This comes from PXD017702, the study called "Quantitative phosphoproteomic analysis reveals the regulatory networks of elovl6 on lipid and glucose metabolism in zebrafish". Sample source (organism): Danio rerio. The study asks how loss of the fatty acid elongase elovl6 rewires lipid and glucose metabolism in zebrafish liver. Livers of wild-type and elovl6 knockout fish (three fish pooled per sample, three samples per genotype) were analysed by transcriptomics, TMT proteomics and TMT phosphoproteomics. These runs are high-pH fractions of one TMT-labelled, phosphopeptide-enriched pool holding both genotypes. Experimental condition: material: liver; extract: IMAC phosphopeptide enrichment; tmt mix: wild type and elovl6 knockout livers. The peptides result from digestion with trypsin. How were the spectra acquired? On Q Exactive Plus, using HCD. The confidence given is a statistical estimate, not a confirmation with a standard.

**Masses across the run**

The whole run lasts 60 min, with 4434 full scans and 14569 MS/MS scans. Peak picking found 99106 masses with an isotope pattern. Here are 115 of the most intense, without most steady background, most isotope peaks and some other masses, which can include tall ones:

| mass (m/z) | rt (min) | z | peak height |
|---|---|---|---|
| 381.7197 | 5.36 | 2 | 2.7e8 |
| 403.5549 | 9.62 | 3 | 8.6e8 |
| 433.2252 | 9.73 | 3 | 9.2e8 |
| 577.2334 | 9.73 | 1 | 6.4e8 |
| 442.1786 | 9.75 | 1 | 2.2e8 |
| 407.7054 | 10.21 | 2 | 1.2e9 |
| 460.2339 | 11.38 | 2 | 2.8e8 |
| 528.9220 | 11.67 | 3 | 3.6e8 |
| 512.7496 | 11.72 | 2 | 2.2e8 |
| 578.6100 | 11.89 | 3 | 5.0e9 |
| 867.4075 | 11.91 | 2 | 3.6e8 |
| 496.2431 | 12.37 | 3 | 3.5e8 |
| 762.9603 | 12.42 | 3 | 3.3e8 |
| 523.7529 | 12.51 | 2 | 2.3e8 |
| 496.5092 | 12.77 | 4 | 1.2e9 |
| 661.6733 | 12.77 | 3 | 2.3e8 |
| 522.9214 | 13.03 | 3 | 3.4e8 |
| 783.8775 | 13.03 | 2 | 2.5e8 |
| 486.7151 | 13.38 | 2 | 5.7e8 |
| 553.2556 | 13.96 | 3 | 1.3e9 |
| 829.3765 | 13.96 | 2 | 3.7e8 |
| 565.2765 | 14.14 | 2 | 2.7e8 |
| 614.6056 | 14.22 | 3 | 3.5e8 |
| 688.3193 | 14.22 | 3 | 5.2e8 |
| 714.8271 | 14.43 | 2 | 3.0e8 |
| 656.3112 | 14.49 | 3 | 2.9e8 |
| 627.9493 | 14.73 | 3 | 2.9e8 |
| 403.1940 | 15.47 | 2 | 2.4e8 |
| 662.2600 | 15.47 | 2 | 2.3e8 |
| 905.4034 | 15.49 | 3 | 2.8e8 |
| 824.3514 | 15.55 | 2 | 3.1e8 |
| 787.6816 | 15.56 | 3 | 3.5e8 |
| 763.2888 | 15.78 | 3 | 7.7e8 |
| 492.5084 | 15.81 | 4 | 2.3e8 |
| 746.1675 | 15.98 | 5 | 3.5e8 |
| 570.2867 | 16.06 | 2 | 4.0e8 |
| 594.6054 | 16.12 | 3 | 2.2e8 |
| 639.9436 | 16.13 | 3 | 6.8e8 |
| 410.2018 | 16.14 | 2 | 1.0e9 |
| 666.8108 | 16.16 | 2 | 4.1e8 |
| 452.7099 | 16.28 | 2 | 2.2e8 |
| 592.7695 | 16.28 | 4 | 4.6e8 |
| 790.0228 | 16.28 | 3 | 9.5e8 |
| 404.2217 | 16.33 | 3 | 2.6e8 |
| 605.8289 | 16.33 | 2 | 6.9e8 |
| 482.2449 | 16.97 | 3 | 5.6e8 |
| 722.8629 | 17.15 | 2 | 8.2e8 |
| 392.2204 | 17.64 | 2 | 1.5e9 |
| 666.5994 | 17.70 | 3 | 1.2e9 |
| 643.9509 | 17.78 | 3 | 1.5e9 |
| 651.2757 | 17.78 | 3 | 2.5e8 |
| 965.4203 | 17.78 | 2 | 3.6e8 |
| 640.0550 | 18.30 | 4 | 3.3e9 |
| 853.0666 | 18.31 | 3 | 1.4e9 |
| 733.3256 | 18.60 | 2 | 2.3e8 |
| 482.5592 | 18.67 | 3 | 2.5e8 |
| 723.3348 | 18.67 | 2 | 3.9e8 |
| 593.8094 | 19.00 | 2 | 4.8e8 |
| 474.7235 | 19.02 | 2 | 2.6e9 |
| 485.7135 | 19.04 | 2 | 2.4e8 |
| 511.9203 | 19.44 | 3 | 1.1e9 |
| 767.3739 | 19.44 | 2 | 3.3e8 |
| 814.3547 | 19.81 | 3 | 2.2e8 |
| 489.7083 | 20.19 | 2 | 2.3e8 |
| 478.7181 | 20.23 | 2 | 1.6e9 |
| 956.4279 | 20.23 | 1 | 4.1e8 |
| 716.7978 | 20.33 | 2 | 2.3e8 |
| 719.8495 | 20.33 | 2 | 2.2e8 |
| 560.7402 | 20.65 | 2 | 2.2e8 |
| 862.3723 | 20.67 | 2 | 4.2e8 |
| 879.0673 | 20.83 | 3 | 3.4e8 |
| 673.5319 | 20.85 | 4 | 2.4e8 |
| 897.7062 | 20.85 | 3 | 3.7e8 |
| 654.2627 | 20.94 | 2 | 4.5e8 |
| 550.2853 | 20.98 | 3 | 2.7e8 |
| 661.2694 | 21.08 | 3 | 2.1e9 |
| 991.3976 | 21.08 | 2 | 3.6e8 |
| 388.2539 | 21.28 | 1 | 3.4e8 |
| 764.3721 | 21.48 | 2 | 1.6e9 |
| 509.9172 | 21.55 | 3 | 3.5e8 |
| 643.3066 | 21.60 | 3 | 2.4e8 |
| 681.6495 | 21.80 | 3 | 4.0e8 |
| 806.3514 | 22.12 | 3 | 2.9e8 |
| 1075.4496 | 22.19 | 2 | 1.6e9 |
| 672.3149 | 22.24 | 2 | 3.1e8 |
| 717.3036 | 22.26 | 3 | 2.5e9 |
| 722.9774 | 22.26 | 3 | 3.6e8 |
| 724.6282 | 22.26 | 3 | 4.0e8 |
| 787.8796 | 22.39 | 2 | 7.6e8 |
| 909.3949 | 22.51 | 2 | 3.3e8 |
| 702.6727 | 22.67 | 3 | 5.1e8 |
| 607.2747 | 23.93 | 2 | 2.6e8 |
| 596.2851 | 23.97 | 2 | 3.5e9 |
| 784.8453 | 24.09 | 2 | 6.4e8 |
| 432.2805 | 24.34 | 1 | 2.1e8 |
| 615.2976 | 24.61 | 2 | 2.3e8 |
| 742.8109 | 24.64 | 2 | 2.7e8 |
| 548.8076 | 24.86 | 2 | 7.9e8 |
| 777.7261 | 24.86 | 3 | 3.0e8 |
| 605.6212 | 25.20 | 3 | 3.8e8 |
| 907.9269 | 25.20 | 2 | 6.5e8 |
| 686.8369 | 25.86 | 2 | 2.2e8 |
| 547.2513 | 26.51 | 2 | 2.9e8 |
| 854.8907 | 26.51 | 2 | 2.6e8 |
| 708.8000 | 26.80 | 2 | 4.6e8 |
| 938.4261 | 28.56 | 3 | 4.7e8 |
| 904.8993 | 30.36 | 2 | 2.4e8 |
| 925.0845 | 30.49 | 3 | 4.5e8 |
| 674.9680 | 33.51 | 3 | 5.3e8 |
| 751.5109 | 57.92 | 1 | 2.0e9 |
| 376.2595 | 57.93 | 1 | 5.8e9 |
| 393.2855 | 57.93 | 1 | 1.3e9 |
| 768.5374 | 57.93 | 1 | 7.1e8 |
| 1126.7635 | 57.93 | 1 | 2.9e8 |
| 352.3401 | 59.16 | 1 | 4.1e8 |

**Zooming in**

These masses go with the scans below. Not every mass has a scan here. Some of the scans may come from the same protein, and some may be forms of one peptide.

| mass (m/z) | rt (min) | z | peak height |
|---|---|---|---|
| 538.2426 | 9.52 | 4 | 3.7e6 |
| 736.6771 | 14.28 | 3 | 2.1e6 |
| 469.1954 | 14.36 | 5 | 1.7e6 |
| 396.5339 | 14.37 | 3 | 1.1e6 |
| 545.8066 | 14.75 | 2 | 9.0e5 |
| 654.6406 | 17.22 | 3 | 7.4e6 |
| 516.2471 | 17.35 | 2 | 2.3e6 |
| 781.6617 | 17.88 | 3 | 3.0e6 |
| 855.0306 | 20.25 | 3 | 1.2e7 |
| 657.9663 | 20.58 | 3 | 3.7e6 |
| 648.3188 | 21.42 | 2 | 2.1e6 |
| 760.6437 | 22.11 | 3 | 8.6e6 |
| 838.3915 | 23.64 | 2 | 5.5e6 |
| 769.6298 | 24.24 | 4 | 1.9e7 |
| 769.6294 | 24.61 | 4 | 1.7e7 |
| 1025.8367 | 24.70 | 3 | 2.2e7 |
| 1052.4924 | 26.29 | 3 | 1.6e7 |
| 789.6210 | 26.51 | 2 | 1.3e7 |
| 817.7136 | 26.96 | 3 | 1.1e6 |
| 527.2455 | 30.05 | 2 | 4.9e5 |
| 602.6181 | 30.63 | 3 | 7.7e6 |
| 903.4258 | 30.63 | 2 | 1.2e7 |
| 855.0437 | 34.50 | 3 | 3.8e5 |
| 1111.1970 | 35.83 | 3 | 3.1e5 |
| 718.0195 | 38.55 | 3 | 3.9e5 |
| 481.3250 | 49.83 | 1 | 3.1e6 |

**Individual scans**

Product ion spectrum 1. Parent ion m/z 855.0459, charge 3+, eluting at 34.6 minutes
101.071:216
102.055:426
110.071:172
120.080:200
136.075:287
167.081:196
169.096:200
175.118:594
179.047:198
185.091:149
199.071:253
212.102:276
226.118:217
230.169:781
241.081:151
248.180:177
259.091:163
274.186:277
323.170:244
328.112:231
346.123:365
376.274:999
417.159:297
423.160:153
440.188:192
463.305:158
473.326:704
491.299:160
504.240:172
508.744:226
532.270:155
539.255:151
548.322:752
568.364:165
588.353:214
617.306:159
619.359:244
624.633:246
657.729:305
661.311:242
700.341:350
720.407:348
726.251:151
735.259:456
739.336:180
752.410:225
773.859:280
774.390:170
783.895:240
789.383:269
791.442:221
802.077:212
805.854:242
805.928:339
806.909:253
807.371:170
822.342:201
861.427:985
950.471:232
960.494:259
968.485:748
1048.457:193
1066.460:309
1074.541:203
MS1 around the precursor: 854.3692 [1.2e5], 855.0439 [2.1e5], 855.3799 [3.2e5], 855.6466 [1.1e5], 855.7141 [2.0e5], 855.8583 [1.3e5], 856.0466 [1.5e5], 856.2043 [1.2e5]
Annotation: 175.118 y1 | 274.186 y2 | 532.270 y4 | 661.311 y5 | 774.390 y6 | 861.427 y7 | 960.494 y8 | 1074.541 y9 | 700.341 y12^2 | 568.364 b3-H3PO4 | 1066.460 b7-H3PO4 | 102.055 immonium E | 230.169 intact tag
Possible peptides:
- (+42.01)-S(+79.97)VK(+229.16)S(+79.97)DSEPNNNVSLEEEVR (55%)
- (+42.01)-S(+79.97)VK(+229.16)SDS(+79.97)EPNNNVSLEEEVR (35%)
- (+42.01)-SVK(+229.16)S(+79.97)DS(+79.97)EPNNNVSLEEEVR (10%)
Same sequence; the site is what is uncertain.
From: RNA binding protein (rbpms2b, Q7ZUL7)

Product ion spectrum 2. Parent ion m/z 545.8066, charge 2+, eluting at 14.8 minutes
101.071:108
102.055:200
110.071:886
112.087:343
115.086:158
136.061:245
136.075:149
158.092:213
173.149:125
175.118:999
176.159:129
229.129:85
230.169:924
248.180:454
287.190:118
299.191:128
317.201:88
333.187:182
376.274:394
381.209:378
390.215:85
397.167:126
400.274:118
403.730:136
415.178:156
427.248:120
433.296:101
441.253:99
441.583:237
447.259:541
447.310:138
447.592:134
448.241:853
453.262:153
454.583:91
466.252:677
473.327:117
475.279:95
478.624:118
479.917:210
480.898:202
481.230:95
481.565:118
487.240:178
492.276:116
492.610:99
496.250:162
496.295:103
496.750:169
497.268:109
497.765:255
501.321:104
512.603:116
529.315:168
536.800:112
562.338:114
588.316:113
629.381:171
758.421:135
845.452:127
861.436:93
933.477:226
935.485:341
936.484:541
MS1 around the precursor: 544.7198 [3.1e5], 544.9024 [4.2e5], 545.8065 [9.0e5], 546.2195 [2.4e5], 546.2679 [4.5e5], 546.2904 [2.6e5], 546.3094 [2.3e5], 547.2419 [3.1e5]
Annotation: 175.118 y1 | 333.187 y3 | 287.190 b1 | 400.274 b2 | 501.321 b3 | 629.381 b4 | 758.421 b5 | 845.452 b6 | 158.092 y1-NH3 | 229.129 y2-NH3 | 473.327 a3 | 536.800 precursor-H2O^2 | 101.071 immonium Q | 102.055 immonium E | 112.087 immonium R-NH3 | 230.169 intact tag
Possible peptides:
- (+229.16)-GLTQESAR (99%)
From: Protein transport protein Sec16B isoform X1 (sec16b, A0A8M9P971)

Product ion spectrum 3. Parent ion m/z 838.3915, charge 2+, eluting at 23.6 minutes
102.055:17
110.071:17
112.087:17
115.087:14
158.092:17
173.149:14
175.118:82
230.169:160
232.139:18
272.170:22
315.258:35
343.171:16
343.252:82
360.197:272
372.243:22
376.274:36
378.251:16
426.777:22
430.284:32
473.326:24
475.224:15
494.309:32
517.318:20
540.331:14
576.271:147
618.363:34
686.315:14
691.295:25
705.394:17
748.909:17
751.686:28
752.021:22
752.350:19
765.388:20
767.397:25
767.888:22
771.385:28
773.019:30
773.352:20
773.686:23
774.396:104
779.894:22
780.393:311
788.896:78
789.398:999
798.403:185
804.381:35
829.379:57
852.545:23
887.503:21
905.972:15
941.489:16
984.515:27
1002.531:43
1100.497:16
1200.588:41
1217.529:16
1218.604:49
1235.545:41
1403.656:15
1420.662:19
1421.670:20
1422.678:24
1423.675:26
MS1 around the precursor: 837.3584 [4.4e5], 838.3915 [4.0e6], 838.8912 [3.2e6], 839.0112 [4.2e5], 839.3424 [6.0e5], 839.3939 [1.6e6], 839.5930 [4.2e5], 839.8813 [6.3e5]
Annotation: 175.118 y1 | 232.139 y2 | 360.197 y3 | 475.224 y4 | 576.271 y5 | 691.295 y6 | 804.381 y7 | 343.252 b1 | 430.284 b2 | 517.318 b3 | 618.363 b4 | 705.394 b5 | 1100.497 b8 | 158.092 y1-NH3 | 343.171 y3-NH3 | 1235.545 y12-H3PO4 | 887.503 b7-H3PO4 | 1002.531 b8-H3PO4 | 1218.604 b10-H3PO4 | 315.258 a1 | 789.398 precursor-H3PO4^2 | 829.379 precursor-H2O^2 | 112.087 immonium R-NH3 | 230.169 intact tag
Possible peptides:
- (+229.16)-LSSTSS(+79.97)IDTDQGR (90%)
- (+229.16)-LSSTS(+79.97)SIDTDQGR (5%)
Same sequence; the site is what is uncertain.
From: Rho GTPase-activating protein 27 isoform X1 (arhgap27l, A0AC58J1T2)

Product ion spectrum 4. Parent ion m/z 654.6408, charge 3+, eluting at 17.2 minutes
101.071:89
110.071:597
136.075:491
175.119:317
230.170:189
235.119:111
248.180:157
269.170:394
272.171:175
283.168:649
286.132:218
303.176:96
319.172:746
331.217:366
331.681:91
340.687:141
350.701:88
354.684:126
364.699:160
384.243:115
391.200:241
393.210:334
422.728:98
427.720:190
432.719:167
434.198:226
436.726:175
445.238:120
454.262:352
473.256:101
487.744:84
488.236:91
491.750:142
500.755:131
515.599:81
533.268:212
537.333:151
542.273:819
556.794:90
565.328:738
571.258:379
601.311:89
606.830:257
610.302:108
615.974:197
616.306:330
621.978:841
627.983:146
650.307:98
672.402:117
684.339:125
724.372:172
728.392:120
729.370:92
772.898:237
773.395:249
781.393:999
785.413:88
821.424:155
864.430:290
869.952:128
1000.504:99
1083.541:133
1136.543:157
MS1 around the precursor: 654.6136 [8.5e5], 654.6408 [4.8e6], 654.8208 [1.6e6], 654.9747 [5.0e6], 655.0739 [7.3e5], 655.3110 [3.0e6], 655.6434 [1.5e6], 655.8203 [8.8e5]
Annotation: 175.119 y1 | 319.172 y3 | 434.198 y4 | 571.258 y5 | 286.132 y5^2 | 684.339 y6 | 781.393 y7 | 391.200 y7^2 | 331.217 b1 | 565.328 b3 | 283.168 b3^2 | 728.392 b4 | 364.699 b4^2 | 785.413 b5 | 393.210 b5^2 | 436.726 b6^2 | 1000.504 b7 | 500.755 b7^2 | 864.430 y8-H3PO4 | 432.719 y8-H3PO4^2 | 1136.543 y11-H3PO4 | 650.307 y12-H3PO4^2 | 427.720 b6-H2O^2 | 491.750 b7-H2O^2 | 1083.541 b8-H3PO4 | 542.273 b8-H3PO4^2 | 537.333 a3 | 621.978 precursor-H3PO4^3 | 235.119 int(PH) | 101.071 immonium Q | 110.071 immonium H | 136.075 immonium Y | 230.170 intact tag
Possible peptides:
- (+229.16)-TPHYGSQT(+79.97)PLHDGSR (99%)
From: Transcription elongation factor SPT5 (supt5h, Q9DDT5)

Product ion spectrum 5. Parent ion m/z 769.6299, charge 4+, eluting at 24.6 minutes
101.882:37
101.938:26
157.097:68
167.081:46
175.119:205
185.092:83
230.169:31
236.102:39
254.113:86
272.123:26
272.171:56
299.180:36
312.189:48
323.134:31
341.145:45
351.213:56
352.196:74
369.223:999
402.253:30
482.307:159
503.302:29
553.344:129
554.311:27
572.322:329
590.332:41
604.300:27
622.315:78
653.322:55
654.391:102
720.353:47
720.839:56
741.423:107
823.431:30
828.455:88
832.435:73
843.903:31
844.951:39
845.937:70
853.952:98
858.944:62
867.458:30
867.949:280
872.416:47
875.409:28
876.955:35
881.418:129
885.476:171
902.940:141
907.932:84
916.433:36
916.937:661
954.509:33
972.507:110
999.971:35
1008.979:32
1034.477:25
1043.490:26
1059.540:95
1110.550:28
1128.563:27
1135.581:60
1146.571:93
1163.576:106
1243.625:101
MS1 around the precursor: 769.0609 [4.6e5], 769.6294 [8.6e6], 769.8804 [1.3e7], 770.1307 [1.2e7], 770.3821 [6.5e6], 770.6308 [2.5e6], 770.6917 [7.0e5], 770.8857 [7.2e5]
Annotation: 175.119 y1 | 272.171 y2 | 369.223 y3 | 482.307 y4 | 553.344 y5 | 654.391 y6 | 741.423 y7 | 828.455 y8 | 972.507 y10 | 1059.540 y11 | 1146.571 y12 | 1243.625 y13 | 622.315 y13^2 | 402.253 b2 | 503.302 b3 | 590.332 b4 | 653.322 b10^2 | 881.418 b16^2 | 916.937 b17^2 | 1008.979 b19^2 | 351.213 y3-H2O | 352.196 y3-NH3 | 867.458 y9-H2O | 1128.563 y12-H2O | 572.322 b4-H2O | 954.509 b8-H3PO4 | 1034.477 b8-H2O | 843.903 b15-H2O^2 | 832.435 b16-H3PO4^2 | 872.416 b16-H2O^2 | 867.949 b17-H3PO4^2 | 907.932 b17-H2O^2 | 999.971 b19-H2O^2 | 1043.490 b20-H2O^2 | 157.097 int(SP-CO) | 167.081 int(SP-H2O) | 185.092 int(SP) | 254.113 int(PSS-H2O) | 272.123 int(PSS) | 230.169 intact tag
Possible peptides:
- (+229.16)-TATSPPTS(+79.97)PRPGSGTGAPSSSGSSTAIPPR (75%)
- (+229.16)-TATS(+79.97)PPTSPRPGSGTGAPSSSGSSTAIPPR (10%)
- (+229.16)-TATSPPT(+79.97)SPRPGSGTGAPSSSGSSTAIPPR (10%)
Same sequence; the site is what is uncertain.
From: Signal recognition particle subunit SRP72 (srp72, A0AC58H971)

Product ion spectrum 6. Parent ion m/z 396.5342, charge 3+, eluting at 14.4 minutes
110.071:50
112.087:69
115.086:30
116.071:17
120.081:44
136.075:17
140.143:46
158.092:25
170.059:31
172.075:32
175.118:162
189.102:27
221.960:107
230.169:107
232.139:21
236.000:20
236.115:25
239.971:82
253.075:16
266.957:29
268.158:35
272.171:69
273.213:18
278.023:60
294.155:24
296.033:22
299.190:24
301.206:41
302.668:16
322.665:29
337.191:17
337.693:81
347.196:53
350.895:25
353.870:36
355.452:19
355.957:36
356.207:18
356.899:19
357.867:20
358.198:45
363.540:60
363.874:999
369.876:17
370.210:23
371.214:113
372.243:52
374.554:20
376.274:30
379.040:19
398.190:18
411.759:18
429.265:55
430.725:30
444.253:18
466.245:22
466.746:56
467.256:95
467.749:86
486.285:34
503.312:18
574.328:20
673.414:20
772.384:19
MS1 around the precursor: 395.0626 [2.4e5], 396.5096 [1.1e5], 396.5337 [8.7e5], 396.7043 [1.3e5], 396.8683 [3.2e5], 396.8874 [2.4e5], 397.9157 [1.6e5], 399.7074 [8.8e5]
Annotation: 175.118 y1 | 268.158 y4^2 | 301.206 b1 | 372.243 b2 | 429.265 b3 | 486.285 b4 | 158.092 y1-NH3 | 371.214 y3-NH3 | 302.668 y5-H3PO4^2 | 273.213 a1 | 363.874 precursor-H3PO4^3 | 112.087 immonium R-NH3 | 120.081 immonium F | 230.169 intact tag
Possible peptides:
- (+229.16)-AAGGS(+79.97)FGRR (70%)
From: ATPase inhibitor A, mitochondrial (atp5if1a, A3KNL5), if the peptide is right

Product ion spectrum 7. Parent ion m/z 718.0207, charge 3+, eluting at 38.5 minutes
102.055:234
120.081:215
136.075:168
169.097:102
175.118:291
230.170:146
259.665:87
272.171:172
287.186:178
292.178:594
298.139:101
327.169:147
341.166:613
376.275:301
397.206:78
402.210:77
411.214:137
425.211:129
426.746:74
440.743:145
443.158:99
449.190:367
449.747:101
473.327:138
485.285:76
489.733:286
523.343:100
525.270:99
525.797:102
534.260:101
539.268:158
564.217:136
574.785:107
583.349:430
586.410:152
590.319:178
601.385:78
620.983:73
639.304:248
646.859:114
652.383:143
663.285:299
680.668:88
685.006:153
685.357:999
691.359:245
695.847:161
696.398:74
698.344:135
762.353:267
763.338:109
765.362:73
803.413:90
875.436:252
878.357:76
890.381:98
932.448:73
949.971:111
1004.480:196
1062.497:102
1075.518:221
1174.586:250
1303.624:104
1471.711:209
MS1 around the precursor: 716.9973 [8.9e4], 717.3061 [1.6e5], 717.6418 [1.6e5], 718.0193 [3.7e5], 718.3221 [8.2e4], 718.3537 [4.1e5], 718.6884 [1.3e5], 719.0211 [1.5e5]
Annotation: 175.118 y1 | 449.190 y3 | 564.217 y4 | 663.285 y5 | 762.353 y6 | 875.436 y7 | 1004.480 y8 | 1075.518 y9 | 1174.586 y10 | 1303.624 y11 | 1471.711 y13 | 341.166 b3^2 | 425.211 b5^2 | 489.733 b6^2 | 539.268 b7^2 | 574.785 b8^2 | 639.304 b9^2 | 695.847 b10^2 | 583.349 b3-H3PO4 | 292.178 b3-H3PO4^2 | 440.743 b6-H3PO4^2 | 525.797 b8-H3PO4^2 | 590.319 b9-H3PO4^2 | 646.859 b10-H3PO4^2 | 696.398 b11-H3PO4^2 | 685.357 precursor-H3PO4^3 | 169.097 int(PA) | 298.139 int(PAE) | 397.206 int(PAEV) | 102.055 immonium E | 230.170 intact tag
Possible peptides:
- (+229.16)-NRT(+79.97)PAEVAELVVDNC(+57.02)R (98%)
From: Acidic leucine-rich nuclear phosphoprotein 32 family member E (anp32e, Q6NUW5)

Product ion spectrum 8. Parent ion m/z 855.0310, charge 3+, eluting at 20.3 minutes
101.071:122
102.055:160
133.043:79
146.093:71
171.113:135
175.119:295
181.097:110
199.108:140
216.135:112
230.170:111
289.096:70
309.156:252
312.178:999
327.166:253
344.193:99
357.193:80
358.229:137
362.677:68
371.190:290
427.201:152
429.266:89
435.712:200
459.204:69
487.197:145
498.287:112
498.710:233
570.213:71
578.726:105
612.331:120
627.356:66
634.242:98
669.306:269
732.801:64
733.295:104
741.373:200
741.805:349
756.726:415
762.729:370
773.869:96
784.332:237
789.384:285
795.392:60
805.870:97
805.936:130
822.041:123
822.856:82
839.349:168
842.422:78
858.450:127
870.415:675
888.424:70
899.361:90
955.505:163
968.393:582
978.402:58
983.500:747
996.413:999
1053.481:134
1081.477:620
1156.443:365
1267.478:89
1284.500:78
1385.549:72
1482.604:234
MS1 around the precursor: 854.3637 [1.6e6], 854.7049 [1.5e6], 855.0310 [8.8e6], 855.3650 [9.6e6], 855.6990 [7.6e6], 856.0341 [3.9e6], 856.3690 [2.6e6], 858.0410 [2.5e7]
Annotation: 175.119 y1 | 312.178 y2 | 427.201 y3 | 669.306 y5 | 784.332 y6 | 899.361 y7 | 996.413 y8 | 498.710 y8^2 | 1156.443 y9 | 578.726 y9^2 | 1284.500 y10 | 1385.549 y11 | 1482.604 y12 | 741.805 y12^2 | 358.229 b1 | 429.266 b2 | 839.349 b5 | 968.393 b6 | 1081.477 b7 | 978.402 y8-H2O | 570.213 y9-NH3^2 | 1267.478 y10-NH3 | 634.242 y10-NH3^2 | 732.801 y12-H2O^2 | 733.295 y12-NH3^2 | 498.287 b3-H3PO4 | 612.331 b4-H3PO4 | 741.373 b5-H3PO4 | 870.415 b6-H3PO4 | 983.500 b7-H3PO4 | 1053.481 a7 | 171.113 int(PT-CO) | 181.097 int(PT-H2O) | 199.108 int(PT) | 289.096 int(QC(+57.02)) | 309.156 int(PTQ-H2O) | 327.166 int(PTQ) | 487.197 int(PTQC(+57.02)) | 101.071 immonium Q | 102.055 immonium E | 133.043 immonium C(cam) | 230.170 intact tag
Possible peptides:
- (+229.16)-QAS(+79.97)NEELPTQC(+57.02)PDDNQDHR (99%)
From: Disabled homolog 2-interacting protein (rasal3, E7FDZ7)

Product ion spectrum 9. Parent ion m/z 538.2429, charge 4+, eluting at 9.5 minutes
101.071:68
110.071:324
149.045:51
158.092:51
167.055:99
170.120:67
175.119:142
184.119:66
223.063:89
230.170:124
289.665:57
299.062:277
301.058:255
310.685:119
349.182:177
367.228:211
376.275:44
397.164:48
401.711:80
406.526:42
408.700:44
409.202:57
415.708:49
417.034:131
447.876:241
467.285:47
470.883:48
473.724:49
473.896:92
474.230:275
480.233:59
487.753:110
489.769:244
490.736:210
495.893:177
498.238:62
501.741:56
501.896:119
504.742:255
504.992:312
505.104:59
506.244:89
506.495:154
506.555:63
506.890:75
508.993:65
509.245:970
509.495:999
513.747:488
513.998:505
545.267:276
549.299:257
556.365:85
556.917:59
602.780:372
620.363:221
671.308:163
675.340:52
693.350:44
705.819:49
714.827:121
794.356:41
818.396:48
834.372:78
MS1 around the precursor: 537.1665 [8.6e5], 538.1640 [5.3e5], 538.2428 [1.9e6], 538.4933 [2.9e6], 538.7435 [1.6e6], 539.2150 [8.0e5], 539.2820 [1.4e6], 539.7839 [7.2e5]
Annotation: 175.119 y1 | 349.182 y3 | 549.299 y5 | 818.396 y8 | 487.753 y9^2 | 545.267 y10^2 | 602.780 y11^2 | 671.308 y12^2 | 447.876 y12^3 | 714.827 y13^2 | 367.228 b1 | 184.119 b1^2 | 158.092 y1-NH3 | 705.819 y13-H2O^2 | 513.747 precursor-H3PO4^4 | 110.071 immonium H | 230.170 intact tag | 513.998 precursor-H3PO4^4 13C
Possible peptides:
- (+229.16)-HS(+79.97)STSHDDRGPDTVSSR (45%)
- (+229.16)-HSS(+79.97)TSHDDRGPDTVSSR (20%)
- (+229.16)-HSSTS(+79.97)HDDRGPDTVSSR (20%)
- (+229.16)-HSST(+79.97)SHDDRGPDTVSSR (10%)
Same sequence; the site is what is uncertain.
From: Ubiquitin carboxyl-terminal hydrolase 45 (usp45, E9QG68)

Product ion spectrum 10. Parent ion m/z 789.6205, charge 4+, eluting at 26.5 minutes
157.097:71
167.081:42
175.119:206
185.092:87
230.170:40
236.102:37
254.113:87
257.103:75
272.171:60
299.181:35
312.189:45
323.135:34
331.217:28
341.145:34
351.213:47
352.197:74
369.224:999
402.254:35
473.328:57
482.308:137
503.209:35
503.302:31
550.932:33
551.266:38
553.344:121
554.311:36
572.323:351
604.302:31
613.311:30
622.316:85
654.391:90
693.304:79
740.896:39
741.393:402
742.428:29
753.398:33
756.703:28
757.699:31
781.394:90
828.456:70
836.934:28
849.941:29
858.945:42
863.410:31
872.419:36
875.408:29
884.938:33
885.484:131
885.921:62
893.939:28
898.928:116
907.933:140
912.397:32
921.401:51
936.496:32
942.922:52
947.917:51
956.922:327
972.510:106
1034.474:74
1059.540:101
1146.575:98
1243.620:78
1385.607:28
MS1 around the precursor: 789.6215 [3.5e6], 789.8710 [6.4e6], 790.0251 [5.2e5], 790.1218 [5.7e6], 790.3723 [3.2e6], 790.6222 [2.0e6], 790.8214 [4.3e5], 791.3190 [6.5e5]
Annotation: 175.119 y1 | 272.171 y2 | 369.224 y3 | 482.308 y4 | 553.344 y5 | 654.391 y6 | 828.456 y8 | 885.484 y9 | 972.510 y10 | 1059.540 y11 | 1146.575 y12 | 1243.620 y13 | 622.316 y13^2 | 331.217 b1 | 402.254 b2 | 503.302 b3 | 1385.607 b10 | 693.304 b10^2 | 921.401 b16^2 | 956.922 b17^2 | 351.213 y3-H2O | 352.197 y3-NH3 | 613.311 y13-H2O^2 | 572.323 b4-H3PO4 | 1034.474 b8-H3PO4 | 872.419 b16-H3PO4^2 | 912.397 b16-H2O^2 | 907.933 b17-H3PO4^2 | 947.917 b17-H2O^2 | 157.097 int(PS-CO) | 167.081 int(PS-H2O) | 185.092 int(PS) | 503.209 int(PSSSGS) | 230.170 intact tag
Possible peptides:
- (+229.16)-TATS(+79.97)PPTS(+79.97)PRPGSGTGAPSSSGSSTAIPPR (90%)
- (+229.16)-TATS(+79.97)PPT(+79.97)SPRPGSGTGAPSSSGSSTAIPPR (10%)
Same sequence; the site is what is uncertain.
From: Signal recognition particle subunit SRP72 (srp72, A0AC58H971)

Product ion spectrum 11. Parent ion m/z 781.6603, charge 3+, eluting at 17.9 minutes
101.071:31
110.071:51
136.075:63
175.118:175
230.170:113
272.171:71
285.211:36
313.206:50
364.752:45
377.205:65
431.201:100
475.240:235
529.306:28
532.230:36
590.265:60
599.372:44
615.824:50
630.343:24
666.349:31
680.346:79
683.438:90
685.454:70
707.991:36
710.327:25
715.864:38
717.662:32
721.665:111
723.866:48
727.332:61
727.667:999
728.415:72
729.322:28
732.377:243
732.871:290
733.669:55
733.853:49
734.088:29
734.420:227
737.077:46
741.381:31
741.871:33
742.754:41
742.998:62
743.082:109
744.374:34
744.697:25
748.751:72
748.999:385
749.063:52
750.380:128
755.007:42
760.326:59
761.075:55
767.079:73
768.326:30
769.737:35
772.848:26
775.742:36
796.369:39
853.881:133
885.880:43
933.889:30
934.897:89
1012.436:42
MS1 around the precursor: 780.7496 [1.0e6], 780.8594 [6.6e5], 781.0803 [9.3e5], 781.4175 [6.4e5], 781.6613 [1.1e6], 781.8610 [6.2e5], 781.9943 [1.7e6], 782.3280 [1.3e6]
Annotation: 175.118 y1 | 475.240 y3 | 590.265 y4 | 431.201 y6^2 | 532.230 y8^2 | 377.205 b1 | 934.897 y15-H3PO4^2 | 630.343 b4-CH4SO | 885.880 b13-H3PO4^2 | 748.999 precursor-H3PO4^3 | 760.326 precursor-CH4SO^3 | 101.071 immonium Q | 110.071 immonium H | 136.075 immonium Y | 230.170 intact tag
Possible peptides:
- (+229.16)-M(+15.99)PGYQYQS(+79.97)SDRDDHYR (75%)
- (+229.16)-M(+15.99)PGYQYQSS(+79.97)DRDDHYR (15%)
Same sequence; the site is what is uncertain.
From: Protein transport protein Sec16B isoform X1 (sec16b, A0A8M9P971)

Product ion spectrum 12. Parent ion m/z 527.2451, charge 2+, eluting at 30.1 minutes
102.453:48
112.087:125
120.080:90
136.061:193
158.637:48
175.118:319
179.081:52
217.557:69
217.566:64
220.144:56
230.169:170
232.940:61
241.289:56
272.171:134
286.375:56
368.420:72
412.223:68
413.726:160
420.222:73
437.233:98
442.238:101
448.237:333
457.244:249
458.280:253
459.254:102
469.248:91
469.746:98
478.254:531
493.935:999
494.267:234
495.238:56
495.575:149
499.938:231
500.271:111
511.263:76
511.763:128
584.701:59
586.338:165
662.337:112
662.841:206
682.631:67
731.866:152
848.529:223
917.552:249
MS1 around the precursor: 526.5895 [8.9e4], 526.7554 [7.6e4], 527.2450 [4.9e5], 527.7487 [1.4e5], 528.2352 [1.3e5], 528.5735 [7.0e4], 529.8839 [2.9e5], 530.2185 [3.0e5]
Annotation: no ion series assigned
Possible peptides: no reliable match

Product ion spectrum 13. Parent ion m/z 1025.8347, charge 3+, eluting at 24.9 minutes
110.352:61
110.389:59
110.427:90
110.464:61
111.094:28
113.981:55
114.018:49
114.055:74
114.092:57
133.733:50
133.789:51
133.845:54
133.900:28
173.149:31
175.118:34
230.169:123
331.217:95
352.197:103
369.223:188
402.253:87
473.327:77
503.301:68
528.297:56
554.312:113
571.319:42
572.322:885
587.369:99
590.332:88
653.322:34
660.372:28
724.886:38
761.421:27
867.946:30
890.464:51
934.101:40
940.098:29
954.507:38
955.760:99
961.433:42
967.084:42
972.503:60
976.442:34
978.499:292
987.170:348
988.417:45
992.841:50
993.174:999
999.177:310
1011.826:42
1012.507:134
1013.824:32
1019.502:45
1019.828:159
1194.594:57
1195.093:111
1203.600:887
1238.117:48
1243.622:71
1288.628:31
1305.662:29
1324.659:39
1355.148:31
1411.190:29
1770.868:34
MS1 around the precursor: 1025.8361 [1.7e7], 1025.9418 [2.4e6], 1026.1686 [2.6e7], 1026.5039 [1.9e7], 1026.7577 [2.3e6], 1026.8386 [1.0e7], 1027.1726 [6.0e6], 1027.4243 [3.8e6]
Relative to scan 10, this peptide measures about 79.97 Da lighter. The peaks in common include scan 10's b1, b2, b3, y1, y3, y10 and y13. Shifted by that mass, divided by the ion's charge: scan 10's b10^2 to 653.322.
Annotation: 175.118 y1 | 369.223 y3 | 972.503 y10 | 1243.622 y13 | 1770.868 y20 | 1012.507 y22^2 | 331.217 b1 | 402.253 b2 | 503.301 b3 | 590.332 b4 | 653.322 b10^2 | 352.197 y3-NH3 | 1194.594 y26-H3PO4^2 | 1238.117 y27-H3PO4^2 | 572.322 b4-H2O | 954.507 b8-H3PO4 | 724.886 b13-H3PO4^2 | 867.946 b17-H3PO4^2 | 993.174 precursor-H3PO4^3 | 1019.828 precursor-H2O^3 | 230.169 intact tag | 1195.093 y26-H3PO4^2 13C
Possible peptides:
- (+229.16)-TATSPPTS(+79.97)PRPGSGTGAPSSSGSSTAIPPR (70%)
- (+229.16)-TATS(+79.97)PPTSPRPGSGTGAPSSSGSSTAIPPR (15%)
Same sequence; the site is what is uncertain.
From: Signal recognition particle subunit SRP72 (srp72, A0AC58H971)

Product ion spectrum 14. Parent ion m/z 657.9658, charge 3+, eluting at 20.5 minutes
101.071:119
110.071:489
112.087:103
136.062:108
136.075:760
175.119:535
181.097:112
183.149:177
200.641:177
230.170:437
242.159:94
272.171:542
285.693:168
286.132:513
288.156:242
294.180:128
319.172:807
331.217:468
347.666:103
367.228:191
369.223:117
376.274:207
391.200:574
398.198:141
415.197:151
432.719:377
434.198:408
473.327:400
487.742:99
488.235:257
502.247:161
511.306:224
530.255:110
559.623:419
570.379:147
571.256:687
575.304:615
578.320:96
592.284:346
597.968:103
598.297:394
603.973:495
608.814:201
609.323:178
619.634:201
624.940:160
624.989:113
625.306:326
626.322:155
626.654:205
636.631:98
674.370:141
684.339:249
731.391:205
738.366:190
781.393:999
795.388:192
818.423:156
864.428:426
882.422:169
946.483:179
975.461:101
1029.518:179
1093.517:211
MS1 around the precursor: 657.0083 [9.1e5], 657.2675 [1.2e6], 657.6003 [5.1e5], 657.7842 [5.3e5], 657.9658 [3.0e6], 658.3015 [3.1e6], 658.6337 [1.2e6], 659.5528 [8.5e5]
Annotation: 175.119 y1 | 319.172 y3 | 434.198 y4 | 571.256 y5 | 286.132 y5^2 | 684.339 y6 | 781.393 y7 | 391.200 y7^2 | 331.217 b1 | 575.304 b3 | 738.366 b4 | 795.388 b5 | 882.422 b6 | 432.719 y8-H3PO4^2 | 511.306 b3-CH4SO | 674.370 b4-CH4SO | 731.391 b5-CH4SO | 818.423 b6-CH4SO | 946.483 b7-CH4SO | 1093.517 b8-H3PO4 | 625.306 precursor-H3PO4^3 | 636.631 precursor-CH4SO^3 | 101.071 immonium Q | 110.071 immonium H | 112.087 immonium R-NH3 | 136.075 immonium Y | 230.170 intact tag
Possible peptides:
- (+229.16)-TPM(+15.99)YGSQT(+79.97)PLHDGSR (99%)
From: Transcription elongation factor SPT5 (supt5h, Q9DDT5)

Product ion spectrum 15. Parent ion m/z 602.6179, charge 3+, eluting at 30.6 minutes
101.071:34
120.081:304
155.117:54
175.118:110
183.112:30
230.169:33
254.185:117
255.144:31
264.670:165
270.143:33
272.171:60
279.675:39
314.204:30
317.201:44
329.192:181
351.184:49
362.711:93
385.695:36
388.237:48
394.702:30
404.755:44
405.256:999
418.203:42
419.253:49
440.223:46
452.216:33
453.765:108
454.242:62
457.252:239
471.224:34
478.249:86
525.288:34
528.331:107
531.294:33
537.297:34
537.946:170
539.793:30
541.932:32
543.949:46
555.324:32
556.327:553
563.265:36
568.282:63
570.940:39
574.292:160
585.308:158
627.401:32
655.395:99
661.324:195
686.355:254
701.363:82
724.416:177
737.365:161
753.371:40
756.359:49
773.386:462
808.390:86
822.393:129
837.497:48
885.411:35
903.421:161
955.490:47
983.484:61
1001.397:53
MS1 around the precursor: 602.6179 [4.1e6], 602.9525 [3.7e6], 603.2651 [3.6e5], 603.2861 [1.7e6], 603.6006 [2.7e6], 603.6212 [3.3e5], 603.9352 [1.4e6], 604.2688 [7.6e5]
Annotation: 175.118 y1 | 272.171 y2 | 329.192 y3 | 457.252 y4 | 585.308 y5 | 686.355 y6 | 773.386 y7 | 317.201 b1 | 388.237 b2 | 753.371 b5 | 255.144 y2-NH3 | 440.223 y4-NH3 | 568.282 y5-NH3 | 756.359 y7-NH3 | 955.490 y9-H3PO4 | 478.249 y9-H3PO4^2 | 556.327 b4-H3PO4 | 655.395 b5-H3PO4 | 822.393 b6-H3PO4 | 903.421 precursor^2 | 101.071 immonium Q | 230.169 intact tag
Possible peptides:
- (+229.16)-SAS(+79.97)VVS(+79.97)LSTQQGPR (99%)
From: Oxysterol-binding protein-related protein 8 isoform X1 (osbpl8, A0AC58J914)

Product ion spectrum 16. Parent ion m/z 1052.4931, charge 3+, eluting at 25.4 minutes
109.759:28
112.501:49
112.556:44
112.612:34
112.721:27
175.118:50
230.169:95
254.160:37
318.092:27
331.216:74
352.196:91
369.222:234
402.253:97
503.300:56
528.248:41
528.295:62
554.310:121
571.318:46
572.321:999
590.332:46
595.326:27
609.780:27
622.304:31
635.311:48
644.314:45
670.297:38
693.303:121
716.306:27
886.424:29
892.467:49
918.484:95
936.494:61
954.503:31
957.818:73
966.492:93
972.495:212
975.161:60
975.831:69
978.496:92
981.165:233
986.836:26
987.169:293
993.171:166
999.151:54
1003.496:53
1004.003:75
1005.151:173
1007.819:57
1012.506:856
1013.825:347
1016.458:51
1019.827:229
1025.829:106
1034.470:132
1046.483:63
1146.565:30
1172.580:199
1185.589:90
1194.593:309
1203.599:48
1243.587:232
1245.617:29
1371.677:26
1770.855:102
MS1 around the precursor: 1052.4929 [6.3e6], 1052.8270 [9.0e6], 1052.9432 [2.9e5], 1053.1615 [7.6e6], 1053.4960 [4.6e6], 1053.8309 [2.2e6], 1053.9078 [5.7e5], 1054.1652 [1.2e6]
The same neutral mass as scan 10, in a different charge state. The peaks in common include that scan's b1, b2, b3, b10^2, y1, y3 and y12.
Annotation: 175.118 y1 | 369.222 y3 | 1146.565 y12 | 1371.677 y15 | 1770.855 y20 | 1012.506 y22^2 | 1243.587 y26^2 | 331.216 b1 | 402.253 b2 | 503.300 b3 | 670.297 b4 | 693.303 b10^2 | 254.160 y2-H2O | 352.196 y3-NH3 | 954.503 y10-H2O | 1003.496 y22-H2O^2 | 1194.593 y26-H3PO4^2 | 572.321 b4-H3PO4 | 1034.470 b8-H3PO4 | 644.314 b10-H3PO4^2 | 1019.827 precursor-H3PO4^3 | 1046.483 precursor-H2O^3 | 716.306 int(PPTS(+79.97)PR) | 230.169 intact tag | 1004.003 y22-H2O^2 13C
Possible peptides:
- (+229.16)-TATS(+79.97)PPTS(+79.97)PRPGSGTGAPSSSGSSTAIPPR (90%)
From: Signal recognition particle subunit SRP72 (srp72, A0AC58H971)

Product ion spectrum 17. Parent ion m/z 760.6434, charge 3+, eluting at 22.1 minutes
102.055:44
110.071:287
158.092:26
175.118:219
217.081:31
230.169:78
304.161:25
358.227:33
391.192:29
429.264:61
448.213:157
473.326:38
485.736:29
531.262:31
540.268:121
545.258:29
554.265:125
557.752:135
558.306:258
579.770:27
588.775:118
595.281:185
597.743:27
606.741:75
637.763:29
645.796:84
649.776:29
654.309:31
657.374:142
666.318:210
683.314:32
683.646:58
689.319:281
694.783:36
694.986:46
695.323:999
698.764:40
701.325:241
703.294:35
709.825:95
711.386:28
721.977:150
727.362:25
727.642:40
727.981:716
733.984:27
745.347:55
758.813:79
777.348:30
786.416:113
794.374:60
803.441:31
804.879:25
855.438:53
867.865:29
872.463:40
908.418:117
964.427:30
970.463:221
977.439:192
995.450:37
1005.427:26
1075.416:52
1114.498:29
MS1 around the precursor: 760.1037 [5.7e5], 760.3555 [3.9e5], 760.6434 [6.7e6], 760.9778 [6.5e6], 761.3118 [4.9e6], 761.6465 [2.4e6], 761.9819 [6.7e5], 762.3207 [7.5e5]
Annotation: 175.118 y1 | 304.161 y2 | 391.192 y3 | 448.213 y4 | 595.281 y5 | 666.318 y6 | 794.374 y7 | 908.418 y8 | 1075.416 y9 | 606.741 y10^2 | 358.227 b2 | 429.264 b3 | 558.306 b4 | 657.374 b5 | 786.416 b6 | 158.092 y1-NH3 | 777.348 y7-NH3 | 977.439 y9-H3PO4 | 1114.498 y10-H3PO4 | 557.752 y10-H3PO4^2 | 698.764 y12-H3PO4^2 | 855.438 b7-H3PO4 | 970.463 b8-H3PO4 | 554.265 b9-H3PO4^2 | 637.763 b10-H3PO4^2 | 694.783 b11-H3PO4^2 | 758.813 b12-H3PO4^2 | 867.865 b14-H3PO4^2 | 727.981 precursor-H3PO4^3 | 217.081 int(SE) | 102.055 immonium E | 110.071 immonium H | 230.169 intact tag
Possible peptides:
- (+229.16)-GAAEVES(+79.97)DHS(+79.97)NQAFGSER (99%)
From: Zinc finger protein 16-like (znf16l, A0A1D5NS60)

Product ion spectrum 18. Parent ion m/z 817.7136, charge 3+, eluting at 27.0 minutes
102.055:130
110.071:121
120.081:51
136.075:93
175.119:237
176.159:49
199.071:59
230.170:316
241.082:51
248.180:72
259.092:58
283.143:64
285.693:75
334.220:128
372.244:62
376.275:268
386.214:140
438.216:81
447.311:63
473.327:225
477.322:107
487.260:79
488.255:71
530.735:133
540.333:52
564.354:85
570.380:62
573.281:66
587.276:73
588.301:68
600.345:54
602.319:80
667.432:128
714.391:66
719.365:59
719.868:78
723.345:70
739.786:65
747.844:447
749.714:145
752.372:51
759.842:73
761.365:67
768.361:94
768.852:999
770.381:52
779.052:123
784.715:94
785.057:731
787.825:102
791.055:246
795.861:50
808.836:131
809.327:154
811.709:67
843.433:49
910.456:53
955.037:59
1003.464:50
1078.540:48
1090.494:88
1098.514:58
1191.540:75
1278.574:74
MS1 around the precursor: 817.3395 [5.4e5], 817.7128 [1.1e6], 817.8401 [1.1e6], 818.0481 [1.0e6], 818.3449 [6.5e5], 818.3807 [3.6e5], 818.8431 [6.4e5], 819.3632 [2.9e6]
Annotation: 175.119 y1 | 386.214 y3 | 487.260 y4 | 600.345 y5 | 714.391 y6 | 843.433 y7 | 1003.464 y8 | 1090.494 y9 | 1191.540 y10 | 1278.574 y11 | 530.735 b6^2 | 587.276 b7^2 | 785.057 precursor-H3PO4^3 | 811.709 precursor-H2O^3 | 102.055 immonium E | 136.075 immonium Y | 230.170 intact tag
Possible peptides:
- (+229.16)-TRSY(+79.97)ENLSTSC(+57.02)ENLTPNR (95%)
From: Phosphatidylinositol-3,5-bisphosphate 3-phosphatase MTMR3 isoform X1 (LOC100333801, A0AC58JN55)

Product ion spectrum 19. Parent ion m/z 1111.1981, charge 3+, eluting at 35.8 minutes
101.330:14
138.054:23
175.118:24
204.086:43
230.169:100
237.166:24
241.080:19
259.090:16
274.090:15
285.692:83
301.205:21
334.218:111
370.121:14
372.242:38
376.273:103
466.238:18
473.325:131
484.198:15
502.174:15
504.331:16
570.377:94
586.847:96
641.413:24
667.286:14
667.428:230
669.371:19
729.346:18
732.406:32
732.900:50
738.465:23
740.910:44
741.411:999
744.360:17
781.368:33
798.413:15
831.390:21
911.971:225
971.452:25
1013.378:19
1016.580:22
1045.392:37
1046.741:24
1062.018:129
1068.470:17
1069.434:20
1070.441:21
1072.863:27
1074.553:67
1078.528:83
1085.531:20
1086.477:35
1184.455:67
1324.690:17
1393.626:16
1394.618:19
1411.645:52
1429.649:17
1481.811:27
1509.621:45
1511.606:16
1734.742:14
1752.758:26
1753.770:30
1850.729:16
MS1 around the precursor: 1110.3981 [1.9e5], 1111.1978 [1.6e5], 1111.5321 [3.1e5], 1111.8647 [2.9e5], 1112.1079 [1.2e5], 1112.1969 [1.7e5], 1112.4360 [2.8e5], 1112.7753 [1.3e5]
Annotation: 376.273 y1 | 504.331 y3 | 1016.580 y9 | 586.847 y10^2 | 1481.811 y13 | 741.411 y13^2 | 911.971 y16^2 | 1074.553 y19^2 | 484.198 b2 | 1069.434 b7 | 1184.455 b8 | 1509.621 b11 | 1850.729 b14 | 732.406 y6-NH3 | 732.900 y13-NH3^2 | 971.452 b7-H3PO4 | 1086.477 b8-H3PO4 | 1411.645 b11-H3PO4 | 1752.758 b14-H3PO4 | 1429.649 b26-H3PO4^2 | 1078.528 precursor-H3PO4^3 | 466.238 int(PPDR) | 667.286 int(PLDPED) | 230.169 intact tag | 1070.441 b7 13C | 1753.770 b14-H3PO4 13C
Possible peptides:
- (+229.16)-S(+79.97)SQNLDDDPLDPEDPPDRPVASTGGAK(+229.16) (55%)
- (+229.16)-SS(+79.97)QNLDDDPLDPEDPPDRPVASTGGAK(+229.16) (35%)
Same sequence; the site is what is uncertain.
From: phosphatidate phosphatase (lpin2, A0A8M2BAN1)

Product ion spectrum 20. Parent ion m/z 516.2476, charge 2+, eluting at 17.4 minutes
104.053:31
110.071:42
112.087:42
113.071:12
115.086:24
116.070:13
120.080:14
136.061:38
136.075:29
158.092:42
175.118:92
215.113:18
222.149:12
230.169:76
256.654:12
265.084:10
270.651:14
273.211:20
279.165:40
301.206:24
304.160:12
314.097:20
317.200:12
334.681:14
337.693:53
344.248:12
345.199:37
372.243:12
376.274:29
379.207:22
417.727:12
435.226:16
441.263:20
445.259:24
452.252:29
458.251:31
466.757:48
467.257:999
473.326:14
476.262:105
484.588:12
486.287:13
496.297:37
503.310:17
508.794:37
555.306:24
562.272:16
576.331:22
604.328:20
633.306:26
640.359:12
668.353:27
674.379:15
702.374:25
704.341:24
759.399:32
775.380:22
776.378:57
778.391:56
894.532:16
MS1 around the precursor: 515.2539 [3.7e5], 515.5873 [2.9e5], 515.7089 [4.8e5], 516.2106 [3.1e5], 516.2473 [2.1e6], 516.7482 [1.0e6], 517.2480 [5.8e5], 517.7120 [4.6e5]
Annotation: 175.118 y1 | 379.207 y3 | 301.206 b1 | 372.243 b2 | 486.287 b4 | 158.092 y1-NH3 | 215.113 y2-NH3 | 562.272 y6-H3PO4 | 633.306 y7-H3PO4 | 555.306 b5-H3PO4 | 702.374 b6-H3PO4 | 759.399 b7-H3PO4 | 273.211 a1 | 344.248 a2 | 467.257 precursor-H3PO4^2 | 112.087 immonium R-NH3 | 120.080 immonium F | 230.169 intact tag
Possible peptides:
- (+229.16)-AAGGS(+79.97)FGR (99%)
From: ATPase inhibitor A, mitochondrial (atp5if1a, A3KNL5)

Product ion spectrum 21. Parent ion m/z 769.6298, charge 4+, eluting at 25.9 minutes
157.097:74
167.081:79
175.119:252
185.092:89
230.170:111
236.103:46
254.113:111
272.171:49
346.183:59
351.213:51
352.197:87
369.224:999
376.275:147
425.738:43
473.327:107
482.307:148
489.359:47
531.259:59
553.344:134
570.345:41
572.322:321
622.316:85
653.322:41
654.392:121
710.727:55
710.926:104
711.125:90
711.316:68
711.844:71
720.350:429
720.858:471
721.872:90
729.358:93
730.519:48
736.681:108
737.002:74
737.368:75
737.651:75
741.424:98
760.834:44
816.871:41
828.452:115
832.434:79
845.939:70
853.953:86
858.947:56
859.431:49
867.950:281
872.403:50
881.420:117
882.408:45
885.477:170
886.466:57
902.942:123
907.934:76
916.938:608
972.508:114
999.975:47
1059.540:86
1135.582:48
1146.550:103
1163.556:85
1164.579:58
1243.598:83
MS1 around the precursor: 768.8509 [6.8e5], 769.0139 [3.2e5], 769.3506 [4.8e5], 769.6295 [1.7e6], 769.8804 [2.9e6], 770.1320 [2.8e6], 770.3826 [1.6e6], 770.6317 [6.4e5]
Against scan 10, the neutral mass is about 79.96 Da lighter. Recurring here: scan 10's y4, y5, y6, y8, y9, y10, y11 and y13^2. Moved by the same mass, divided by the ion's charge: that scan's b10^2 to 653.322, b16^2 to 881.420, b17^2 to 916.938.
Annotation: 175.119 y1 | 272.171 y2 | 369.224 y3 | 482.307 y4 | 553.344 y5 | 654.392 y6 | 741.424 y7 | 828.452 y8 | 885.477 y9 | 972.508 y10 | 1059.540 y11 | 622.316 y13^2 | 653.322 b10^2 | 881.420 b16^2 | 916.938 b17^2 | 351.213 y3-H2O | 352.197 y3-NH3 | 572.322 b4-H3PO4 | 832.434 b16-H3PO4^2 | 867.950 b17-H3PO4^2 | 907.934 b17-H2O^2 | 999.975 b19-H2O^2 | 157.097 int(SP-CO) | 167.081 int(SP-H2O) | 185.092 int(SP) | 230.170 intact tag
Possible peptides:
- (+229.16)-TATS(+79.97)PPTSPRPGSGTGAPSSSGSSTAIPPR (75%)
- (+229.16)-TAT(+79.97)SPPTSPRPGSGTGAPSSSGSSTAIPPR (10%)
- (+229.16)-TATSPPTS(+79.97)PRPGSGTGAPSSSGSSTAIPPR (5%)
- (+229.16)-T(+79.97)ATSPPTSPRPGSGTGAPSSSGSSTAIPPR (5%)
Same sequence; the site is what is uncertain.
From: Signal recognition particle subunit SRP72 (srp72, A0AC58H971)

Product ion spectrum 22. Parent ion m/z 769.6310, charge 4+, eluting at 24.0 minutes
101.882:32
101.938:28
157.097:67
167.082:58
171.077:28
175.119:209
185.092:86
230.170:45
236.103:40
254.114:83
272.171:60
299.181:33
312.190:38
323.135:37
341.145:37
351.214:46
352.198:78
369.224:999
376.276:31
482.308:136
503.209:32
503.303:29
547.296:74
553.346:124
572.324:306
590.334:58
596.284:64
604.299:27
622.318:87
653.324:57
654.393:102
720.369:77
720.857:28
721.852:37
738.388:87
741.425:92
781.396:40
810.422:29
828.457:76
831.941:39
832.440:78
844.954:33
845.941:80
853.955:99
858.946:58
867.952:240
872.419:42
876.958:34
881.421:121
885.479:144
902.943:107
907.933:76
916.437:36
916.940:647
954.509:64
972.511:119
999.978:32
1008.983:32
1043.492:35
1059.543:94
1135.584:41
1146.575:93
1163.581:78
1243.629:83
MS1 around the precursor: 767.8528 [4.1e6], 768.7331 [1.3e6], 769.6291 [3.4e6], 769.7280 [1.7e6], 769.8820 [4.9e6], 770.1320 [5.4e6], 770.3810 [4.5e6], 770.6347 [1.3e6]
Against scan 10, the neutral mass is about 79.96 Da lighter. Shared peaks include scan 10's y5, y6, y8, y10, y11, y12, y13 and y13^2. Shifted by that mass, divided by the ion's charge: scan 10's b10^2 to 653.324, b16^2 to 881.421, b17^2 to 916.940.
Annotation: 175.119 y1 | 272.171 y2 | 369.224 y3 | 482.308 y4 | 553.346 y5 | 654.393 y6 | 741.425 y7 | 828.457 y8 | 972.511 y10 | 1059.543 y11 | 1146.575 y12 | 1243.629 y13 | 622.318 y13^2 | 503.303 b3 | 590.334 b4 | 653.324 b10^2 | 881.421 b16^2 | 916.940 b17^2 | 1008.983 b19^2 | 351.214 y3-H2O | 352.198 y3-NH3 | 572.324 b4-H2O | 954.509 b8-H3PO4 | 721.852 b12-NH3^2 | 832.440 b16-H3PO4^2 | 872.419 b16-H2O^2 | 867.952 b17-H3PO4^2 | 907.933 b17-H2O^2 | 999.978 b19-H2O^2 | 1043.492 b20-H2O^2 | 157.097 int(SP-CO) | 167.082 int(SP-H2O) | 185.092 int(SP) | 503.209 int(PSSSGS) | 230.170 intact tag
Possible peptides:
- (+229.16)-TATSPPTS(+79.97)PRPGSGTGAPSSSGSSTAIPPR (80%)
- (+229.16)-TATSPPT(+79.97)SPRPGSGTGAPSSSGSSTAIPPR (10%)
- (+229.16)-TATS(+79.97)PPTSPRPGSGTGAPSSSGSSTAIPPR (5%)
Same sequence; the site is what is uncertain.
From: Signal recognition particle subunit SRP72 (srp72, A0AC58H971)

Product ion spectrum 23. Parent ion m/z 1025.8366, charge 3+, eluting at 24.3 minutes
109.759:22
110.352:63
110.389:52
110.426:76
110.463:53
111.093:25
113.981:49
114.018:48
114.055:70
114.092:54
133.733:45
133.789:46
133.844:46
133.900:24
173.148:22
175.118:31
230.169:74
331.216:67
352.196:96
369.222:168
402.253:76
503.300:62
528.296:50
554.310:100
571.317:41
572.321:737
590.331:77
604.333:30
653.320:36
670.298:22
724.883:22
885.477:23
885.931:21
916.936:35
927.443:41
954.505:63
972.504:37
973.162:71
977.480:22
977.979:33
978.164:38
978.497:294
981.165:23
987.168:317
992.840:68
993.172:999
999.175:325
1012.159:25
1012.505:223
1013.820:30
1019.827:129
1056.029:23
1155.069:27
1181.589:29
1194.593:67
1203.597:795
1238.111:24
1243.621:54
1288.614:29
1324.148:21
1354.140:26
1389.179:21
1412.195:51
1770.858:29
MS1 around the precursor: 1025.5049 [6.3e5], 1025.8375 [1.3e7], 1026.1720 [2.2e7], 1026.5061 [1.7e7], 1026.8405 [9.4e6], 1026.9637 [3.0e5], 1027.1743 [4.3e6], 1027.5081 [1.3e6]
Compared with scan 10, the neutral mass is about 79.96 Da lighter. The peaks in common include scan 10's b1, b2, b3, y1, y3, y9, y10 and y13. Shifted by that mass, divided by the ion's charge: that scan's b10^2 to 653.320, b17^2 to 916.936.
Annotation: 175.118 y1 | 369.222 y3 | 885.477 y9 | 972.504 y10 | 1243.621 y13 | 1770.858 y20 | 885.931 y20^2 | 1012.505 y22^2 | 1056.029 y23^2 | 1155.069 y25^2 | 1203.597 y26^2 | 331.216 b1 | 402.253 b2 | 503.300 b3 | 670.298 b4 | 653.320 b10^2 | 916.936 b17^2 | 1354.140 b27^2 | 352.196 y3-NH3 | 1194.593 y26-H2O^2 | 1238.111 y27-H3PO4^2 | 1324.148 y29-H3PO4^2 | 572.321 b4-H3PO4 | 954.505 b8-H3PO4 | 1288.614 b10-NH3 | 604.333 b10-H3PO4^2 | 724.883 b13-H3PO4^2 | 993.172 precursor-H3PO4^3 | 1019.827 precursor-H2O^3 | 230.169 intact tag
Possible peptides:
- (+229.16)-TATS(+79.97)PPTSPRPGSGTGAPSSSGSSTAIPPR (85%)
From: Signal recognition particle subunit SRP72 (srp72, A0AC58H971)

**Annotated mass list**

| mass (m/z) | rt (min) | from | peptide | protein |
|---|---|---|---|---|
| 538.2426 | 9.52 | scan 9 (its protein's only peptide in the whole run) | (+229.16)-HS(+79.97)STSHDDRGPDTVSSR (site uncertain) | usp45 (rests on one peptide) |
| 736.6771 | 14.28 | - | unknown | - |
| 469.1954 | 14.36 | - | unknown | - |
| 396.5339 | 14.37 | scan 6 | (+229.16)-AAGGS(+79.97)FGRR (uncertain) | atp5if1a, if the peptide is right |
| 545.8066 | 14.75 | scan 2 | (+229.16)-GLTQESAR | sec16b |
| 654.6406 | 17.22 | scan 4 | (+229.16)-TPHYGSQT(+79.97)PLHDGSR | supt5h |
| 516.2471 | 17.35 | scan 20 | (+229.16)-AAGGS(+79.97)FGR | atp5if1a |
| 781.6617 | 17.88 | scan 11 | (+229.16)-M(+15.99)PGYQYQS(+79.97)SDRDDHYR (site uncertain) | sec16b |
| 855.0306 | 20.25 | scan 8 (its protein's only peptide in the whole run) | (+229.16)-QAS(+79.97)NEELPTQC(+57.02)PDDNQDHR | rasal3 (rests on one peptide) |
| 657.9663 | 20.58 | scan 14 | (+229.16)-TPM(+15.99)YGSQT(+79.97)PLHDGSR | supt5h |
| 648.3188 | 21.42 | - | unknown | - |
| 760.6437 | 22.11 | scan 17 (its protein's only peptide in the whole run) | (+229.16)-GAAEVES(+79.97)DHS(+79.97)NQAFGSER | znf16l (rests on one peptide) |
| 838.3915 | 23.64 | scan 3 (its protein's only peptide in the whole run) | (+229.16)-LSSTSS(+79.97)IDTDQGR (site uncertain) | arhgap27l (rests on one peptide) |
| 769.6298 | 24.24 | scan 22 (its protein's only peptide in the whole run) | (+229.16)-TATSPPTS(+79.97)PRPGSGTGAPSSSGSSTAIPPR (site uncertain) | srp72 (rests on one peptide) |
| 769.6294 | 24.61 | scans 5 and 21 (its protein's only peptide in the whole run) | (+229.16)-TATSPPTS(+79.97)PRPGSGTGAPSSSGSSTAIPPR (site uncertain) | srp72 (rests on one peptide) |
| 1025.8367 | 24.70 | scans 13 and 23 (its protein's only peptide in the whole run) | (+229.16)-TATS(+79.97)PPTSPRPGSGTGAPSSSGSSTAIPPR | srp72 (rests on one peptide) |
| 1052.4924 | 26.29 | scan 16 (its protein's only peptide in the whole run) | (+229.16)-TATS(+79.97)PPTS(+79.97)PRPGSGTGAPSSSGSSTAIPPR | srp72 (rests on one peptide) |
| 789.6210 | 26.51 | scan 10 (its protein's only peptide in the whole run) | (+229.16)-TATS(+79.97)PPTS(+79.97)PRPGSGTGAPSSSGSSTAIPPR (site uncertain) | srp72 (rests on one peptide) |
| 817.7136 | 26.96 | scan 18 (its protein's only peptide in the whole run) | (+229.16)-TRSY(+79.97)ENLSTSC(+57.02)ENLTPNR | Phosphatidylinositol-3,5-bisphosphate 3-phosphatase MTMR3 isoform X1 (A0AC58JN55) (rests on one peptide) |
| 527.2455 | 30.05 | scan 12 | unknown | - |
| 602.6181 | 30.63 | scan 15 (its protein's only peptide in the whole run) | (+229.16)-SAS(+79.97)VVS(+79.97)LSTQQGPR | osbpl8 (rests on one peptide) |
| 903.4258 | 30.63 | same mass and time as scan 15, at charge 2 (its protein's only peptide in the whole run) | (+229.16)-SAS(+79.97)VVS(+79.97)LSTQQGPR | osbpl8 (rests on one peptide) |
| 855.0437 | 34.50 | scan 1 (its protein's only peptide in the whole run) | (+42.01)-S(+79.97)VK(+229.16)S(+79.97)DSEPNNNVSLEEEVR (site uncertain) | rbpms2b (rests on one peptide) |
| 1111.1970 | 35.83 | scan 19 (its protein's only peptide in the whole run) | (+229.16)-S(+79.97)SQNLDDDPLDPEDPPDRPVASTGGAK(+229.16) (site uncertain) | lpin2 (rests on one peptide) |
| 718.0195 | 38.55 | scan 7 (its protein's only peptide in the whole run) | (+229.16)-NRT(+79.97)PAEVAELVVDNC(+57.02)R | anp32e (rests on one peptide) |
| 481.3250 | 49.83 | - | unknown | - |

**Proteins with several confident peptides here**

- Scans 2 and 11: 2 peptides of Protein transport protein Sec16B isoform X1 (sec16b, A0A8M9P971). These scans cover residues 11-26 and 141-148 of its 935 residues.
- Scans 4 and 14: 2 peptides of Transcription elongation factor SPT5 (supt5h, Q9DDT5). These scans cover residues 782-811 of its 1084 residues.